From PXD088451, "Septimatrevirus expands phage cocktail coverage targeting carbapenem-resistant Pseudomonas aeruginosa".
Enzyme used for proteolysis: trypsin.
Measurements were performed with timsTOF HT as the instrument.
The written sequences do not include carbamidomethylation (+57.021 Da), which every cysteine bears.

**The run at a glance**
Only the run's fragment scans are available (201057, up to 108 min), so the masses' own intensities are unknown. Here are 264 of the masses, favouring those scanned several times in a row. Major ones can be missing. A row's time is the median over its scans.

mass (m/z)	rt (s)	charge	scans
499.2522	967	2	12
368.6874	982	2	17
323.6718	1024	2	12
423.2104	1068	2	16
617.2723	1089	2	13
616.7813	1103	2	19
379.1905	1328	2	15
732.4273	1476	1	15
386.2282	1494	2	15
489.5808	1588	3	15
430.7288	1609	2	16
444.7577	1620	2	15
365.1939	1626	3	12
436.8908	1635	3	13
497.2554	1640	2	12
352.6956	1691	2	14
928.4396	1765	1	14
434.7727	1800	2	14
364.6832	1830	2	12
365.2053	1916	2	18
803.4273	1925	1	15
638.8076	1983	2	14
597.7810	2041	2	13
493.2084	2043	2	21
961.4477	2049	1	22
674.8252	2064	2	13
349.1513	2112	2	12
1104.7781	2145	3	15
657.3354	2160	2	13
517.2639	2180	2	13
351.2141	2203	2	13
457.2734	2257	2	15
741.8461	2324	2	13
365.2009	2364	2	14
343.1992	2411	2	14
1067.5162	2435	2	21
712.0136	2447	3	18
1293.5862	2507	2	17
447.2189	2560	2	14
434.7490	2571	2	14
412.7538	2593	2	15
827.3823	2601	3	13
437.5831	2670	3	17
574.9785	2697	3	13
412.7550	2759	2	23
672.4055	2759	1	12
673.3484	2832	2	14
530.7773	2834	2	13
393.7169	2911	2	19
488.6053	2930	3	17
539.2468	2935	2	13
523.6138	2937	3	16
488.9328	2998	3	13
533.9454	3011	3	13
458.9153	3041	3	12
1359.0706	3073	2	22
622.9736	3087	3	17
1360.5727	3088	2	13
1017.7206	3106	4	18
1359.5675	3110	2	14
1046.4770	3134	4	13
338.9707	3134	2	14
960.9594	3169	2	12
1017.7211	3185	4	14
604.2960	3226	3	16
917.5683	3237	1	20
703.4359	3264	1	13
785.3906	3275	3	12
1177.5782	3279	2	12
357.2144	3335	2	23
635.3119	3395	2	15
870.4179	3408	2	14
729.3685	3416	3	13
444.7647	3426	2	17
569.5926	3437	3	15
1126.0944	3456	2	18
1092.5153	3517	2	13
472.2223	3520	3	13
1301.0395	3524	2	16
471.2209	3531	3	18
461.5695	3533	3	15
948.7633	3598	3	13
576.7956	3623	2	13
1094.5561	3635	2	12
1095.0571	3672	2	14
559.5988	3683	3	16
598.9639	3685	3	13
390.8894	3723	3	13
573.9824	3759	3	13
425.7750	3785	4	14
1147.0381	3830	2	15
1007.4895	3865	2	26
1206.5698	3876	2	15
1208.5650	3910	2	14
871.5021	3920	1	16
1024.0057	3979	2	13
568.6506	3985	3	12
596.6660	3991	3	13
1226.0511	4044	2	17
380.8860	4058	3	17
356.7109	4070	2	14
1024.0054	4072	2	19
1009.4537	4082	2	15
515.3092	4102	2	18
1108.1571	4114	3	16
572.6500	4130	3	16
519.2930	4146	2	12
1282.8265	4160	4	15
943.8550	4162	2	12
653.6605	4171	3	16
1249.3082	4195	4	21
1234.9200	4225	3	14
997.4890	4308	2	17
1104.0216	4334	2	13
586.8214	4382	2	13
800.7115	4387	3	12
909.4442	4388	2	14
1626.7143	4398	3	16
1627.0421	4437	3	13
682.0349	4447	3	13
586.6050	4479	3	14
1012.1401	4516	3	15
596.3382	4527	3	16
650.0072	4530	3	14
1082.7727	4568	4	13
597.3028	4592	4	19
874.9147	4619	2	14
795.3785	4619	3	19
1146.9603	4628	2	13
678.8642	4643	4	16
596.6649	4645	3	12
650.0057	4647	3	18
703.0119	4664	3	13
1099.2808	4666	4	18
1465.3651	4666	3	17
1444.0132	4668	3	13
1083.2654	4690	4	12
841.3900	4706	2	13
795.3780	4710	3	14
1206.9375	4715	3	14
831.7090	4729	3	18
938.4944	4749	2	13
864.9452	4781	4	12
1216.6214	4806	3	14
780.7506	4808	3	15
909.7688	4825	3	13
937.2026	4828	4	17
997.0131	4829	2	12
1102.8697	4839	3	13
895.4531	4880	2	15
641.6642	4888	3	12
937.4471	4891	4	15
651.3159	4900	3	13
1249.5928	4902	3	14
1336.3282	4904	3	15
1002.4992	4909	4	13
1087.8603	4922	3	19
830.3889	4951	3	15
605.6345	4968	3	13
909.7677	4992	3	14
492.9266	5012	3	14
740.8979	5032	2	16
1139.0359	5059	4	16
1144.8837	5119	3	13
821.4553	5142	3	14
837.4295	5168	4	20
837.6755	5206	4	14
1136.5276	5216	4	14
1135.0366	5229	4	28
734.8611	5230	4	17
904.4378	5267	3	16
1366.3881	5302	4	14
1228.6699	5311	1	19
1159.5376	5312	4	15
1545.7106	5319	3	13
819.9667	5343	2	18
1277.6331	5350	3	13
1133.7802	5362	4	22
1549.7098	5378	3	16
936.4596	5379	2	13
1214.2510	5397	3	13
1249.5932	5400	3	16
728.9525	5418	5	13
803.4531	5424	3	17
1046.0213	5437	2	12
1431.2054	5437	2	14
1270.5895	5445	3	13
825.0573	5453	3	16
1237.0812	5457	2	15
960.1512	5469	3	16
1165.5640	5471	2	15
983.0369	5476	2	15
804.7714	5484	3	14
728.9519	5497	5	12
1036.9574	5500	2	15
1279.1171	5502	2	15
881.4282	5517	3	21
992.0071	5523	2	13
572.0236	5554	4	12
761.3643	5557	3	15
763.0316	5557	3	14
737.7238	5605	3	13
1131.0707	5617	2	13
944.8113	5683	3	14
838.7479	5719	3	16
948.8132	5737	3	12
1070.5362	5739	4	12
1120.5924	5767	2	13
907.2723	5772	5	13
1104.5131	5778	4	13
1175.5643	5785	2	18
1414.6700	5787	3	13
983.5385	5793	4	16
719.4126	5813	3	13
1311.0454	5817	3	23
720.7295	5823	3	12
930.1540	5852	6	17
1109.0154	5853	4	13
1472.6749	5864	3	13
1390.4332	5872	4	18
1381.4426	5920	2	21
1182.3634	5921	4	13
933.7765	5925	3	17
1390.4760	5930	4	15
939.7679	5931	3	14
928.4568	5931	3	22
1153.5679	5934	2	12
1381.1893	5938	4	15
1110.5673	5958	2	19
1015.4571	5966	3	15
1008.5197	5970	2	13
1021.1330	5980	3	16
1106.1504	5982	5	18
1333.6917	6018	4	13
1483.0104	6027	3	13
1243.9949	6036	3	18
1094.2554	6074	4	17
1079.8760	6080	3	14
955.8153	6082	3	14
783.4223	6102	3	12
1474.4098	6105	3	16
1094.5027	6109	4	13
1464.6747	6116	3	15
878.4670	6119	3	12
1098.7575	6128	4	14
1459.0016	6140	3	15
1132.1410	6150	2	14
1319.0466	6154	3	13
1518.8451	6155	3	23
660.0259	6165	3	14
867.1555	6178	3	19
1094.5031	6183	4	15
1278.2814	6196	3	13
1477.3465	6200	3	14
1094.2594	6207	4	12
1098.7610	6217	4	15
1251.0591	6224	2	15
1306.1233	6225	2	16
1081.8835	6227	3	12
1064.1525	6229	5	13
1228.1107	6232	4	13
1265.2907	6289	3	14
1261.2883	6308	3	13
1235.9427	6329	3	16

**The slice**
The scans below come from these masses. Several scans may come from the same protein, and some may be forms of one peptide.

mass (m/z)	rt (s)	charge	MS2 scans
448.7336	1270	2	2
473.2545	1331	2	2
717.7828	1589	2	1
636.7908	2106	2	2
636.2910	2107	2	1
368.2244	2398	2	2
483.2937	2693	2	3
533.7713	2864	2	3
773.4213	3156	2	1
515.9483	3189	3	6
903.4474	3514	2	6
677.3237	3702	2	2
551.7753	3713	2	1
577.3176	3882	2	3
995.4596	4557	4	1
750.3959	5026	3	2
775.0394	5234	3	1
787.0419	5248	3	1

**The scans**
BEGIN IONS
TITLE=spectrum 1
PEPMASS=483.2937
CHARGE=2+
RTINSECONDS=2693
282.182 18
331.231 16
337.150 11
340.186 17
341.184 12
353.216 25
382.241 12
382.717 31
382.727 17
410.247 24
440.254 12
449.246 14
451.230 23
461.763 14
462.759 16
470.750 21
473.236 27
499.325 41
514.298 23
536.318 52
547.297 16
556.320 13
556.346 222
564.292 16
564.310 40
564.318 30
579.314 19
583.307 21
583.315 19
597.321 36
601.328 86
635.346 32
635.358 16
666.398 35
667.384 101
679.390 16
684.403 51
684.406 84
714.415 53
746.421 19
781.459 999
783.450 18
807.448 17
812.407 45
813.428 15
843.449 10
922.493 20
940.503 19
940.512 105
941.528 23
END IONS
Peaks accounted for: y(3)+ (331.231) | y(5)+ (499.325) | y(6)+ (556.346) | y(7)+ (684.403) | y(8)+ (781.459) | b(3)+ (282.182) | b(4)+ (410.247) | b(6)+ (564.318) | b(7)+ (635.346) | y(7)-NH3+ (667.384) | y(8)-NH3++ (382.717) | b(5)-H2O+ (449.246) | b(6)-NH3+ (547.297) | a(6)+ (536.318) | internal PALA (353.216) | internal PQGPA (451.230)
Best candidate: ALPQGPALAK
Assignment confidence: secure, 99%

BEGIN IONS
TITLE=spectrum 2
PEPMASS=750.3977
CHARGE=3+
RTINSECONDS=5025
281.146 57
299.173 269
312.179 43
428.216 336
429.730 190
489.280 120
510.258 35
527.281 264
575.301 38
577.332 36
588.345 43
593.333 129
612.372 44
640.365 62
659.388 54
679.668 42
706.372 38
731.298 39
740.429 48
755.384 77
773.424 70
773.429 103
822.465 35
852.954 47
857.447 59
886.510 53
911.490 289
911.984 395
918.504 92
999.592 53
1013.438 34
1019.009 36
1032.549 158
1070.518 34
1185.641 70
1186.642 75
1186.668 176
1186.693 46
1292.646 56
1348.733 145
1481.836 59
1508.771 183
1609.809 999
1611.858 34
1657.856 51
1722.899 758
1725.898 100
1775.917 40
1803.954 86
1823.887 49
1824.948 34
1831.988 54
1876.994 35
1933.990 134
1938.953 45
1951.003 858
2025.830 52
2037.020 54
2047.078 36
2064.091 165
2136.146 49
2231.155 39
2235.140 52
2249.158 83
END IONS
Peaks accounted for: y(2)+ (312.179) | y(7)+ (918.504) | y(10)++ (593.333) | y(11)+ (1348.733) | y(12)+ (1508.771) | y(13)+ (1609.809) | y(14)+ (1722.899) | y(15)++ (911.490) | y(16)+ (1951.003) | y(17)+ (2064.091) | y(17)++ (1032.549) | b(3)+ (299.173) | b(4)+ (428.216) | b(5)+ (527.281) | b(6)+ (640.365) | y(14)-H2O++ (852.954) | y(15)-H2O+ (1803.954) | y(16)-NH3+ (1933.990) | y(17)-NH3+ (2047.078) | b(5)-NH3+ (510.258) | a(6)+ (612.372) | p+ (2249.158) | y(15)++ 13C (911.984)
Best candidate: NALEVLTCYPGLHAVWLHR
Assignment confidence: secure, 99%

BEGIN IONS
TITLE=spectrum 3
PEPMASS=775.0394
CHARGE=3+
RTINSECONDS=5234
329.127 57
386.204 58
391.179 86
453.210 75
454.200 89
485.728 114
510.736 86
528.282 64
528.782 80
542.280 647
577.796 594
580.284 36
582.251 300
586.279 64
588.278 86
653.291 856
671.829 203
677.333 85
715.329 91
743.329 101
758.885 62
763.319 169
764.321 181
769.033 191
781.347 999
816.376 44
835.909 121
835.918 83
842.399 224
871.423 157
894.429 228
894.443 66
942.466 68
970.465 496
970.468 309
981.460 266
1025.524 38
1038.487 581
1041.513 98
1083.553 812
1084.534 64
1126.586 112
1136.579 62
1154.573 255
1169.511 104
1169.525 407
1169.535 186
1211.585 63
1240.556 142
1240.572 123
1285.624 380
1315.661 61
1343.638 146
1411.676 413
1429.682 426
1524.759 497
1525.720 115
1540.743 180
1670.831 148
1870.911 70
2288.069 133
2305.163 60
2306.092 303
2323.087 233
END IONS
Peaks accounted for: y(3)+ (453.210) | y(4)+ (582.251) | y(5)+ (653.291) | y(6)+ (781.347) | y(6)++ (391.179) | y(7)+ (894.429) | y(8)+ (981.460) | y(9)+ (1038.487) | y(10)+ (1169.525) | y(11)+ (1240.556) | y(12)++ (677.333) | b(5)+ (580.284) | b(6)+ (743.329) | b(7)+ (842.399) | b(8)+ (970.465) | b(8)++ (485.728) | b(9)+ (1083.553) | b(9)++ (542.280) | b(10)+ (1154.573) | b(10)++ (577.796) | b(11)+ (1285.624) | b(12)++ (671.829) | b(13)+ (1429.682) | b(13)++ (715.329) | b(15)+ (1670.831) | b(15)++ (835.918) | b(16)++ (871.423) | b(17)+ (1870.911) | y(6)-NH3+ (764.321) | y(9)-H2O++ (510.736) | b(10)-H2O+ (1136.579) | b(13)-H2O+ (1411.676) | b(14)-H2O+ (1524.759) | b(14)-NH3+ (1525.720) | a(8)+ (942.466) | a(10)+ (1126.586) | p-H2O+++ (769.033) | internal GSIQ (386.204)
Best candidate: AELEHYVQIAMGSIQAEYDR
Assignment confidence: secure, 99%

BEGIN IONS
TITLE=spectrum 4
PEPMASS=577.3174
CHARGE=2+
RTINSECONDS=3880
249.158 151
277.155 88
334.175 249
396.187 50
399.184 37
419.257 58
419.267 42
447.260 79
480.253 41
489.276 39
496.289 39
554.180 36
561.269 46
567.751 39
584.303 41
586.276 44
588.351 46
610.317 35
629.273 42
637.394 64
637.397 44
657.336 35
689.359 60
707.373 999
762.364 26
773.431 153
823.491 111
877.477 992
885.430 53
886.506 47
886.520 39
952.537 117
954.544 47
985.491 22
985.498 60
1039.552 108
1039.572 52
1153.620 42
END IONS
Peaks accounted for: none made
Best candidate: not identified

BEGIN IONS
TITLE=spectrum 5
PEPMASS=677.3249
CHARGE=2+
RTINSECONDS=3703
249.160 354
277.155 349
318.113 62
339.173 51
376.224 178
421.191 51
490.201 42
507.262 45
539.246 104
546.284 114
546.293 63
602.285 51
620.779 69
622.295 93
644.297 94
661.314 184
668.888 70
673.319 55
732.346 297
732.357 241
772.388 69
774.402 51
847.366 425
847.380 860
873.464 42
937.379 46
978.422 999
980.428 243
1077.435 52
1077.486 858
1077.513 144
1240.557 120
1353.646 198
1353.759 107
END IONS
Peaks accounted for: y(4)+ (546.284) | y(5)+ (661.314) | y(6)+ (732.357) | y(7)+ (847.380) | y(8)+ (978.422) | y(9)+ (1077.486) | y(9)++ (539.246) | y(10)+ (1240.557) | y(10)++ (620.779) | b(2)+ (277.155) | b(3)+ (376.224) | b(4)+ (507.262) | b(5)+ (622.295) | y(5)-NH3+ (644.297) | a(2)+ (249.160) | internal MDA (318.113)
Best candidate: LYVMDADELER
Assignment confidence: secure, 99%
Source protein: Uncharacterized protein (A0A6M4B7S3, Pseudomonas phage Epa15)

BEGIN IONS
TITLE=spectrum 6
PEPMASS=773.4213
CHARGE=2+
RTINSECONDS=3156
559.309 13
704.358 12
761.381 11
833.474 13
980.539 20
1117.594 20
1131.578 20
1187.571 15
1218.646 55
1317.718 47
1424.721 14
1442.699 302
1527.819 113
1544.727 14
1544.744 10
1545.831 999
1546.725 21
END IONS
Peaks accounted for: y(8)+ (833.474) | y(9)+ (980.539) | y(10)+ (1117.594) | y(10)++ (559.309) | y(11)+ (1218.646) | y(12)+ (1317.718) | b(11)+ (1187.571) | p+ (1545.831)
Best candidate: EVVTHFNTTASLVK
Assignment confidence: probable, 90%

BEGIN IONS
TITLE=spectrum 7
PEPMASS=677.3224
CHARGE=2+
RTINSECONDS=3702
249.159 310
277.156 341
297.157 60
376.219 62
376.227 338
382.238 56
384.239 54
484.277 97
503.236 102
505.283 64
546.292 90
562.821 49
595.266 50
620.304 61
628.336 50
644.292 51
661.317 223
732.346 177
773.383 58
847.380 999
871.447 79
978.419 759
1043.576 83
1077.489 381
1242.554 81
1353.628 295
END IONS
Same precursor as scan 5 and at about the same time. Recurring here: that scan's b(2)+, b(3)+, y(4)+, y(5)+, y(6)+, y(7)+, y(8)+ and y(9)+.
Peaks accounted for: y(4)+ (546.292) | y(5)+ (661.317) | y(6)+ (732.346) | y(7)+ (847.380) | y(8)+ (978.419) | y(9)+ (1077.489) | b(2)+ (277.156) | b(3)+ (376.227) | y(5)-NH3+ (644.292) | a(2)+ (249.159)
Best candidate: LYVMDADELER
Assignment confidence: secure, 99%
Source protein: Uncharacterized protein (A0A6M4B7S3, Pseudomonas phage Epa15)

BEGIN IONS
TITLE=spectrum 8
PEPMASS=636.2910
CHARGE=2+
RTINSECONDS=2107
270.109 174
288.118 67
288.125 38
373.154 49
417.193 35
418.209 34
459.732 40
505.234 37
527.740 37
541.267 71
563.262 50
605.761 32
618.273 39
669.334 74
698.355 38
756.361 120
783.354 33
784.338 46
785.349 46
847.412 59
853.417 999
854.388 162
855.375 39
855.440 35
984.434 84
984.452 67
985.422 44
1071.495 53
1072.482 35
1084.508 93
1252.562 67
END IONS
Peaks accounted for: y(6)+ (541.267) | y(7)+ (669.334) | y(8)+ (756.361) | y(9)+ (853.417) | y(10)+ (984.452) | y(11)+ (1071.495) | b(3)+ (288.118) | y(9)-H2O++ (418.209) | y(11)-NH3++ (527.740) | b(3)-H2O+ (270.109) | b(8)-H2O+ (784.338) | b(11)-H2O+ (985.422)
Best candidate: AESMPSQASGGIH
Assignment confidence: secure, 99%
Source protein: Uncharacterized protein (A0A6M4B7S3, Pseudomonas phage Epa15)

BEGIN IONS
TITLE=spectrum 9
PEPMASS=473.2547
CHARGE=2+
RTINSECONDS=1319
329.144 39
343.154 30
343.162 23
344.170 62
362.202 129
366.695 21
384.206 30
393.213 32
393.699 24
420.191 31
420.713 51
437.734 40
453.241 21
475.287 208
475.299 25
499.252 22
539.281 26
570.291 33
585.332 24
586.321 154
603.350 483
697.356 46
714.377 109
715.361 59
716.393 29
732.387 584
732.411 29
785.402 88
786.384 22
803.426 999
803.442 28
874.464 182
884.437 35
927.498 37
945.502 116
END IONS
Peaks accounted for: y(3)+ (362.202) | y(4)+ (475.287) | y(5)+ (603.350) | y(6)+ (732.387) | y(6)++ (366.695) | y(7)+ (803.426) | y(8)+ (874.464) | y(8)++ (437.734) | b(4)+ (343.162) | y(5)-H2O+ (585.332) | y(5)-NH3+ (586.321) | y(6)-H2O+ (714.377) | y(6)-NH3+ (715.361) | y(7)-H2O+ (785.402) | y(7)-NH3+ (786.384) | y(7)-H2O++ (393.213) | y(7)-NH3++ (393.699) | p+ (945.502) | internal AEQ (329.144) | internal EQLQ (499.252)
Best candidate: AAAEQLQSK
Assignment confidence: secure, 99%

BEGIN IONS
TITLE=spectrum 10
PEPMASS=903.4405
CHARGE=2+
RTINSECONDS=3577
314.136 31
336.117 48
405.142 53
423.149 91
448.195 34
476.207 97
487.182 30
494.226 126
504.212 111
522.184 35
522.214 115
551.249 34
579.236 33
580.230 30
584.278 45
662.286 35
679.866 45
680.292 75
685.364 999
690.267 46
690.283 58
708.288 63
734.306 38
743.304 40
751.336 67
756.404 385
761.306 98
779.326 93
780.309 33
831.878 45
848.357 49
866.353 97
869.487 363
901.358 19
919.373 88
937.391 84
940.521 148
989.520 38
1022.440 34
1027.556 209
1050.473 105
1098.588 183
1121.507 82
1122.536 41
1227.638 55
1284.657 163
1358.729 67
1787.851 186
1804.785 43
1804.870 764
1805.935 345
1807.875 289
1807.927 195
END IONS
Peaks accounted for: y(6)+ (685.364) | y(7)+ (756.404) | y(8)+ (869.487) | y(9)+ (940.521) | y(10)+ (1027.556) | y(11)+ (1098.588) | y(12)+ (1227.638) | y(13)+ (1284.657) | b(3)+ (336.117) | b(4)+ (423.149) | b(5)+ (522.214) | b(6)+ (579.236) | b(7)+ (708.288) | b(8)+ (779.326) | b(9)+ (866.353) | b(10)+ (937.391) | b(11)+ (1050.473) | b(12)+ (1121.507) | b(4)-H2O+ (405.142) | b(5)-H2O+ (504.212) | b(7)-H2O+ (690.267) | b(8)-H2O+ (761.306) | b(9)-H2O+ (848.357) | b(10)-H2O+ (919.373) | a(5)+ (494.226) | a(6)+ (551.249) | a(7)+ (680.292)
Best candidate: GYDSVGEASALAPANIDR
Assignment confidence: secure, 99%

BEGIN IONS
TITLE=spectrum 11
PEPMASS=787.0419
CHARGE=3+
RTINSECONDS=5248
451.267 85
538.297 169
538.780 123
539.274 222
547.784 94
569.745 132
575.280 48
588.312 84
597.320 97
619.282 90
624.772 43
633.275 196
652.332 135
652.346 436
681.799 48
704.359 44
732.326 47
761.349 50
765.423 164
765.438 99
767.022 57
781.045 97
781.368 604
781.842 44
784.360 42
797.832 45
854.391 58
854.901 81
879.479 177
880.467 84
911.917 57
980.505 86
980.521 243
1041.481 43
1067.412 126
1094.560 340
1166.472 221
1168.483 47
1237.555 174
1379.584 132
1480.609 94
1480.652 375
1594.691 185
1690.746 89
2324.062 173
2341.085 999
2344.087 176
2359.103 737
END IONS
Peaks accounted for: y(3)+ (451.267) | y(4)+ (538.297) | y(5)+ (652.346) | y(6)+ (765.423) | y(7)+ (879.479) | y(8)+ (980.521) | y(9)+ (1094.560) | y(9)++ (547.784) | y(10)++ (597.320) | y(12)++ (704.359) | b(8)+ (1067.412) | b(9)+ (1166.472) | b(10)++ (633.275) | b(11)+ (1379.584) | b(12)+ (1480.652) | b(13)+ (1594.691) | b(13)++ (797.832) | b(14)++ (854.391) | y(9)-H2O++ (538.780) | y(9)-NH3++ (539.274) | y(10)-H2O++ (588.312) | y(17)-H2O++ (1041.481) | b(10)-NH3++ (624.772) | b(11)-NH3++ (681.799) | b(14)-NH3+ (1690.746) | p-H2O+++ (781.045) | p-NH3+++ (781.368) | p+ (2359.103)
Best candidate: MKDDEWFDVVNTNLNSLYR
Assignment confidence: secure, 99%

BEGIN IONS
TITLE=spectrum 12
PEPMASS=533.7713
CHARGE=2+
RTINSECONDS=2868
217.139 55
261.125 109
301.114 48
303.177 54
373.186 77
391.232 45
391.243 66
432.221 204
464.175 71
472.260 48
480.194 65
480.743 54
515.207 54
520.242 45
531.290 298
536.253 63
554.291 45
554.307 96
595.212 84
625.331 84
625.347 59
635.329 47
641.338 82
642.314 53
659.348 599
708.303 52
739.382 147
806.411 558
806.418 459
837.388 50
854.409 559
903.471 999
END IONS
Peaks accounted for: y(2)+ (303.177) | y(3)+ (432.221) | y(4)+ (531.290) | y(5)+ (659.348) | y(6)+ (806.418) | y(7)+ (903.471) | b(2)+ (261.125) | b(4)+ (536.253) | y(5)-H2O+ (641.338) | internal PFQ (373.186) | internal PFQV (472.260)
Best candidate: YPFQVEQR
Assignment confidence: secure, 99%

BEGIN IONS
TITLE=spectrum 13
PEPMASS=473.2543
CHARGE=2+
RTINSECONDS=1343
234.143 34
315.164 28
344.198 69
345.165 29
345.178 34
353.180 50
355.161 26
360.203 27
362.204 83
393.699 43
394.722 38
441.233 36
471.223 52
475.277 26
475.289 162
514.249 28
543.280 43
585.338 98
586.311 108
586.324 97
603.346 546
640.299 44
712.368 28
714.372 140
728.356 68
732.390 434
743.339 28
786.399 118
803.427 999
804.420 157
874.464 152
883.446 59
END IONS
Same precursor as scan 9 and at about the same time. Recurring here: scan 9's y(3)+, y(4)+, y(5)+, y(6)+, y(7)+ and y(8)+.
Peaks accounted for: y(2)+ (234.143) | y(3)+ (362.204) | y(4)+ (475.289) | y(5)+ (603.346) | y(6)+ (732.390) | y(7)+ (803.427) | y(8)+ (874.464) | b(5)+ (471.223) | b(7)+ (712.368) | y(3)-NH3+ (345.178) | y(5)-H2O+ (585.338) | y(5)-NH3+ (586.324) | y(6)-H2O+ (714.372) | y(7)-NH3+ (786.399)
Best candidate: AAAEQLQSK
Assignment confidence: secure, 99%

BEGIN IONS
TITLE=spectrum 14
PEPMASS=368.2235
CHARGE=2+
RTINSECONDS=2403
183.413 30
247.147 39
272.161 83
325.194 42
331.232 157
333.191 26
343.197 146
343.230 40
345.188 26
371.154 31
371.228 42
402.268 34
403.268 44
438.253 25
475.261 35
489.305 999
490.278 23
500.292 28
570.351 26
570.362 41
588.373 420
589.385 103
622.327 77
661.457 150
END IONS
Peaks accounted for: y(3)+ (331.232) | y(4)+ (402.268) | y(5)+ (489.305) | y(6)+ (588.373) | b(2)+ (247.147) | y(6)-H2O+ (570.362) | b(5)-H2O+ (500.292) | internal SAL (272.161) | internal SALA (343.197) | internal VSAL (371.228)
Best candidate: FVSALAK
Assignment confidence: secure, 98%

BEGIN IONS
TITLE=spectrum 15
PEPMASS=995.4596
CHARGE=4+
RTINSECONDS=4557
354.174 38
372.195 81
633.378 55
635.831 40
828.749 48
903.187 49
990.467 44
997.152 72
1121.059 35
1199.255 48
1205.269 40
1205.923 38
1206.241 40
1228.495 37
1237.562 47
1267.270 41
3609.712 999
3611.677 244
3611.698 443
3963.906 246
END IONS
Peaks accounted for: none made
Best candidate: not identified

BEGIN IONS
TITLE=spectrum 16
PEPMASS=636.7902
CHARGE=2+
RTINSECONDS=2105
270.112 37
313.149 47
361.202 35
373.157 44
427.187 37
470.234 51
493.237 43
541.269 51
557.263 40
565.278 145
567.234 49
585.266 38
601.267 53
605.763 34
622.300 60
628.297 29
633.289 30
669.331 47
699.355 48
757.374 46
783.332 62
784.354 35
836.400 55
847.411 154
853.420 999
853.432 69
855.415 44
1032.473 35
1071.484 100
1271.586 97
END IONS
Peaks accounted for: y(5)+ (470.234) | y(6)+ (541.269) | y(7)+ (669.331) | y(9)+ (853.420) | y(11)+ (1071.484) | y(9)-NH3+ (836.400) | b(3)-H2O+ (270.112) | internal PSQ (313.149)
Best candidate: AESMPSQASGGIH picked at isotope +1
Assignment confidence: probable, 90%
Source protein: Uncharacterized protein (A0A6M4B7S3, Pseudomonas phage Epa15)

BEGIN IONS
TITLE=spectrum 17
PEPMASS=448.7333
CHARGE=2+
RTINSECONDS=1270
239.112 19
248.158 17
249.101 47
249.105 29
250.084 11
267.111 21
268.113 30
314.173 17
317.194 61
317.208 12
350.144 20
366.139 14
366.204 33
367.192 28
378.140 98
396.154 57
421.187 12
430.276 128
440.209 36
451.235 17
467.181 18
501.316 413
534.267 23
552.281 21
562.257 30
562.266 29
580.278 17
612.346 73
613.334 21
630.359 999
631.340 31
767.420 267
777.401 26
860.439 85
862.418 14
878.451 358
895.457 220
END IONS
Peaks accounted for: y(3)+ (317.194) | y(4)+ (430.276) | y(5)+ (501.316) | y(6)+ (630.359) | y(7)+ (767.420) | b(2)+ (267.111) | b(3)+ (396.154) | b(5)+ (580.278) | y(6)-H2O+ (612.346) | y(6)-NH3+ (613.334) | b(2)-H2O+ (249.101) | b(3)-H2O+ (378.140) | b(5)-H2O+ (562.266) | a(2)+ (239.112) | a(5)+ (552.281) | internal EAL (314.173) | internal HEAL (451.235)
Best candidate: EHEALAAR
Assignment confidence: secure, 99%
Source protein: Uncharacterized protein (A0A6M4B7S3, Pseudomonas phage Epa15)

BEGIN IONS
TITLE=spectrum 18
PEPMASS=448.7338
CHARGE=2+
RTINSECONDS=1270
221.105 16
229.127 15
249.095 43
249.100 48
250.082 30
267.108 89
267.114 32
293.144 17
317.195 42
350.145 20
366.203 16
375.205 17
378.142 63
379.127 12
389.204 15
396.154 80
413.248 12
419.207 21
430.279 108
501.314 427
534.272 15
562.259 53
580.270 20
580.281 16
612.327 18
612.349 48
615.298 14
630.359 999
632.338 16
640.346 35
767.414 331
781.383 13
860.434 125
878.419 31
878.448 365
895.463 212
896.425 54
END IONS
The same precursor as scan 17 and at about the same time. Shared peaks include that scan's b(2)+, b(3)+, b(5)+, y(3)+, y(4)+, y(5)+, y(6)+ and y(7)+.
Peaks accounted for: y(3)+ (317.195) | y(4)+ (430.279) | y(5)+ (501.314) | y(6)+ (630.359) | y(7)+ (767.414) | b(2)+ (267.108) | b(3)+ (396.154) | b(5)+ (580.270) | y(2)-NH3+ (229.127) | y(4)-NH3+ (413.248) | y(6)-H2O+ (612.349) | y(7)-H2O++ (375.205) | b(2)-H2O+ (249.100) | b(3)-H2O+ (378.142) | b(5)-H2O+ (562.259)
Best candidate: EHEALAAR
Assignment confidence: secure, 99%
Source protein: Uncharacterized protein (A0A6M4B7S3, Pseudomonas phage Epa15)

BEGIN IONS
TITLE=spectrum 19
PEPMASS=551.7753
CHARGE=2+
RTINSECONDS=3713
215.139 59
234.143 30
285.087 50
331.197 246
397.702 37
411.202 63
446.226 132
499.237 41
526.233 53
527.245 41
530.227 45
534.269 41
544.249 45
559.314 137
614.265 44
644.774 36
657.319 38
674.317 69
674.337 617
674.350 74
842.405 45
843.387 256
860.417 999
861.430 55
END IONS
Peaks accounted for: y(2)+ (234.143) | y(3)+ (331.197) | y(4)+ (446.226) | y(5)+ (559.314) | y(6)+ (674.337) | y(7)+ (860.417) | b(4)+ (544.249) | b(5)+ (657.319) | y(7)-H2O+ (842.405) | y(7)-NH3+ (843.387) | b(3)-H2O+ (411.202) | b(4)-H2O+ (526.233) | a(2)+ (215.139) | internal WDID (530.227)
Best candidate: EIWDIDPSK
Assignment confidence: secure, 99%

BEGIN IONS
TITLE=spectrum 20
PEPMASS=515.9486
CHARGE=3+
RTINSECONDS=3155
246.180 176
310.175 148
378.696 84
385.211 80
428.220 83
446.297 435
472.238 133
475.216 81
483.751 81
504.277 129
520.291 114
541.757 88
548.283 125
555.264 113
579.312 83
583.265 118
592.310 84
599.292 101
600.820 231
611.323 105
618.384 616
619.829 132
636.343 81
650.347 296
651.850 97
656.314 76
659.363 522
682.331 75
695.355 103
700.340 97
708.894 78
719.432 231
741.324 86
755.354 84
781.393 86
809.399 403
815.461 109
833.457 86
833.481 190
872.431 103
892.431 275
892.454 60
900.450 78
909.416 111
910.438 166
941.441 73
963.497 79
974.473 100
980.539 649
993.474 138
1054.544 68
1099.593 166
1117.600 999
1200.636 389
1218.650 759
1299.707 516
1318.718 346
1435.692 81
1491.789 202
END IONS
Same neutral mass as scan 6, at another charge and at about the same time. Shared peaks include that scan's y(8)+, y(9)+, y(10)+ and y(11)+.
Peaks accounted for: y(2)+ (246.180) | y(4)+ (446.297) | y(6)+ (618.384) | y(7)+ (719.432) | y(8)+ (833.481) | y(9)+ (980.539) | y(10)+ (1117.600) | y(11)+ (1218.650) | y(12)++ (659.363) | y(13)++ (708.894) | y(8)-H2O+ (815.461) | y(10)-H2O+ (1099.593) | y(11)-H2O+ (1200.636) | y(11)-H2O++ (600.820) | y(12)-H2O+ (1299.707) | y(12)-H2O++ (650.347) | b(3)-H2O+ (310.175) | b(5)-H2O+ (548.283) | b(6)-H2O+ (695.355) | b(7)-H2O+ (809.399) | b(8)-H2O+ (910.438)
Best candidate: EVVTHFNTTASLVK
Assignment confidence: secure, 99%

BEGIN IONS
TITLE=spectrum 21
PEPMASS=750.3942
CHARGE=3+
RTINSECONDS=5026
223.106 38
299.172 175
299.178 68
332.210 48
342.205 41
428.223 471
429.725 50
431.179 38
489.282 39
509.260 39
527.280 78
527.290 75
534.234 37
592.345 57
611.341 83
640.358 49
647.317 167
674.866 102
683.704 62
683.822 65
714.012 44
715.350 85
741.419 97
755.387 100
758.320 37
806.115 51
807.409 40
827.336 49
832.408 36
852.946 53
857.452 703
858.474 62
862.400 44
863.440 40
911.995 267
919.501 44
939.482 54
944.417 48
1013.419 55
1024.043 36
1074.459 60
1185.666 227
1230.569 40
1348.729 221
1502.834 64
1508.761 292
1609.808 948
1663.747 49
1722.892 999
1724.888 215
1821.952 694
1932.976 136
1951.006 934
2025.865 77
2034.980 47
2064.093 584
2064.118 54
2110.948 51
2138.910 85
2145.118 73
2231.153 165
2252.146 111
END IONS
Same precursor as scan 2 and at about the same time. Shared peaks include that scan's b(5)+, b(6)+, y(11)+, y(12)+, y(13)+, y(14)+, y(16)+ and y(17)+.
Peaks accounted for: y(4)+ (611.341) | y(10)+ (1185.666) | y(11)+ (1348.729) | y(11)++ (674.866) | y(12)+ (1508.761) | y(13)+ (1609.808) | y(14)+ (1722.892) | y(15)+ (1821.952) | y(16)+ (1951.006) | y(17)+ (2064.093) | b(3)+ (299.172) | b(5)+ (527.280) | b(6)+ (640.358) | b(7)+ (741.419) | y(14)-H2O++ (852.946) | y(16)-H2O+ (1932.976) | y(17)-NH3++ (1024.043) | internal LEV (342.205)
Best candidate: NALEVLTCYPGLHAVWLHR
Assignment confidence: secure, 99%

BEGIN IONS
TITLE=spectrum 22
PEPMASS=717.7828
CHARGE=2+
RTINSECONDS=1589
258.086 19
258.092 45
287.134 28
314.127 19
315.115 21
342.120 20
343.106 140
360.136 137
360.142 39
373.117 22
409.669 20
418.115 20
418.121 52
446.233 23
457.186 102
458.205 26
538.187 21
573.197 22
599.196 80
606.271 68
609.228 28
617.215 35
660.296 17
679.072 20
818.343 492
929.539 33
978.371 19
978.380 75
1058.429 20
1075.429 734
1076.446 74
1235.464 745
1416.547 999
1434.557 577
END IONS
Peaks accounted for: y(4)+ (446.233) | y(5)+ (606.271) | y(7)+ (818.343) | y(7)++ (409.669) | y(8)+ (978.380) | y(9)+ (1075.429) | y(10)+ (1235.464) | b(3)+ (360.136) | b(4)+ (457.186) | b(5)+ (617.215) | y(10)-H2O++ (609.228) | b(3)-H2O+ (342.120) | b(3)-NH3+ (343.106) | b(5)-H2O+ (599.196) | p+ (1434.557) | internal CP (258.092) | internal CPD (373.117) | internal CPC (418.121) | internal PDCEA (573.197)
Best candidate: QACPCPDCEAAR
Assignment confidence: secure, 99%
Source protein: Uncharacterized protein (A0A6M4B7S3, Pseudomonas phage Epa15)

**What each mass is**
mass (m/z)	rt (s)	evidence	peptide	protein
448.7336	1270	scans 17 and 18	EHEALAAR	Uncharacterized protein (A0A6M4B7S3)
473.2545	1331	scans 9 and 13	AAAEQLQSK	-
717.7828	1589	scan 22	QACPCPDCEAAR	Uncharacterized protein (A0A6M4B7S3)
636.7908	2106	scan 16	AESMPSQASGGIH picked at isotope +1	Uncharacterized protein (A0A6M4B7S3)
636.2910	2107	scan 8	AESMPSQASGGIH	Uncharacterized protein (A0A6M4B7S3)
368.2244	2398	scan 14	FVSALAK	-
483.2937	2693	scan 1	ALPQGPALAK	-
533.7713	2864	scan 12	YPFQVEQR	-
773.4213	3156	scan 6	EVVTHFNTTASLVK	-
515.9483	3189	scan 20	EVVTHFNTTASLVK	-
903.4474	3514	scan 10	GYDSVGEASALAPANIDR	-
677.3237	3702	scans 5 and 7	LYVMDADELER	Uncharacterized protein (A0A6M4B7S3)
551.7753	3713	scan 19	EIWDIDPSK	-
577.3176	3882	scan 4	unknown	-
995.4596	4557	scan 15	unknown	-
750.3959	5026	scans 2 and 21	NALEVLTCYPGLHAVWLHR	-
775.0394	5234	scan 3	AELEHYVQIAMGSIQAEYDR	-
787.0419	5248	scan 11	MKDDEWFDVVNTNLNSLYR	-

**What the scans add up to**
- Scans 5, 7, 8, 16, 17, 18 and 22: 4 peptides of Uncharacterized protein (A0A6M4B7S3, Pseudomonas phage Epa15). These scans cover residues 35-42, 79-89 and 92-116 of its 116 residues.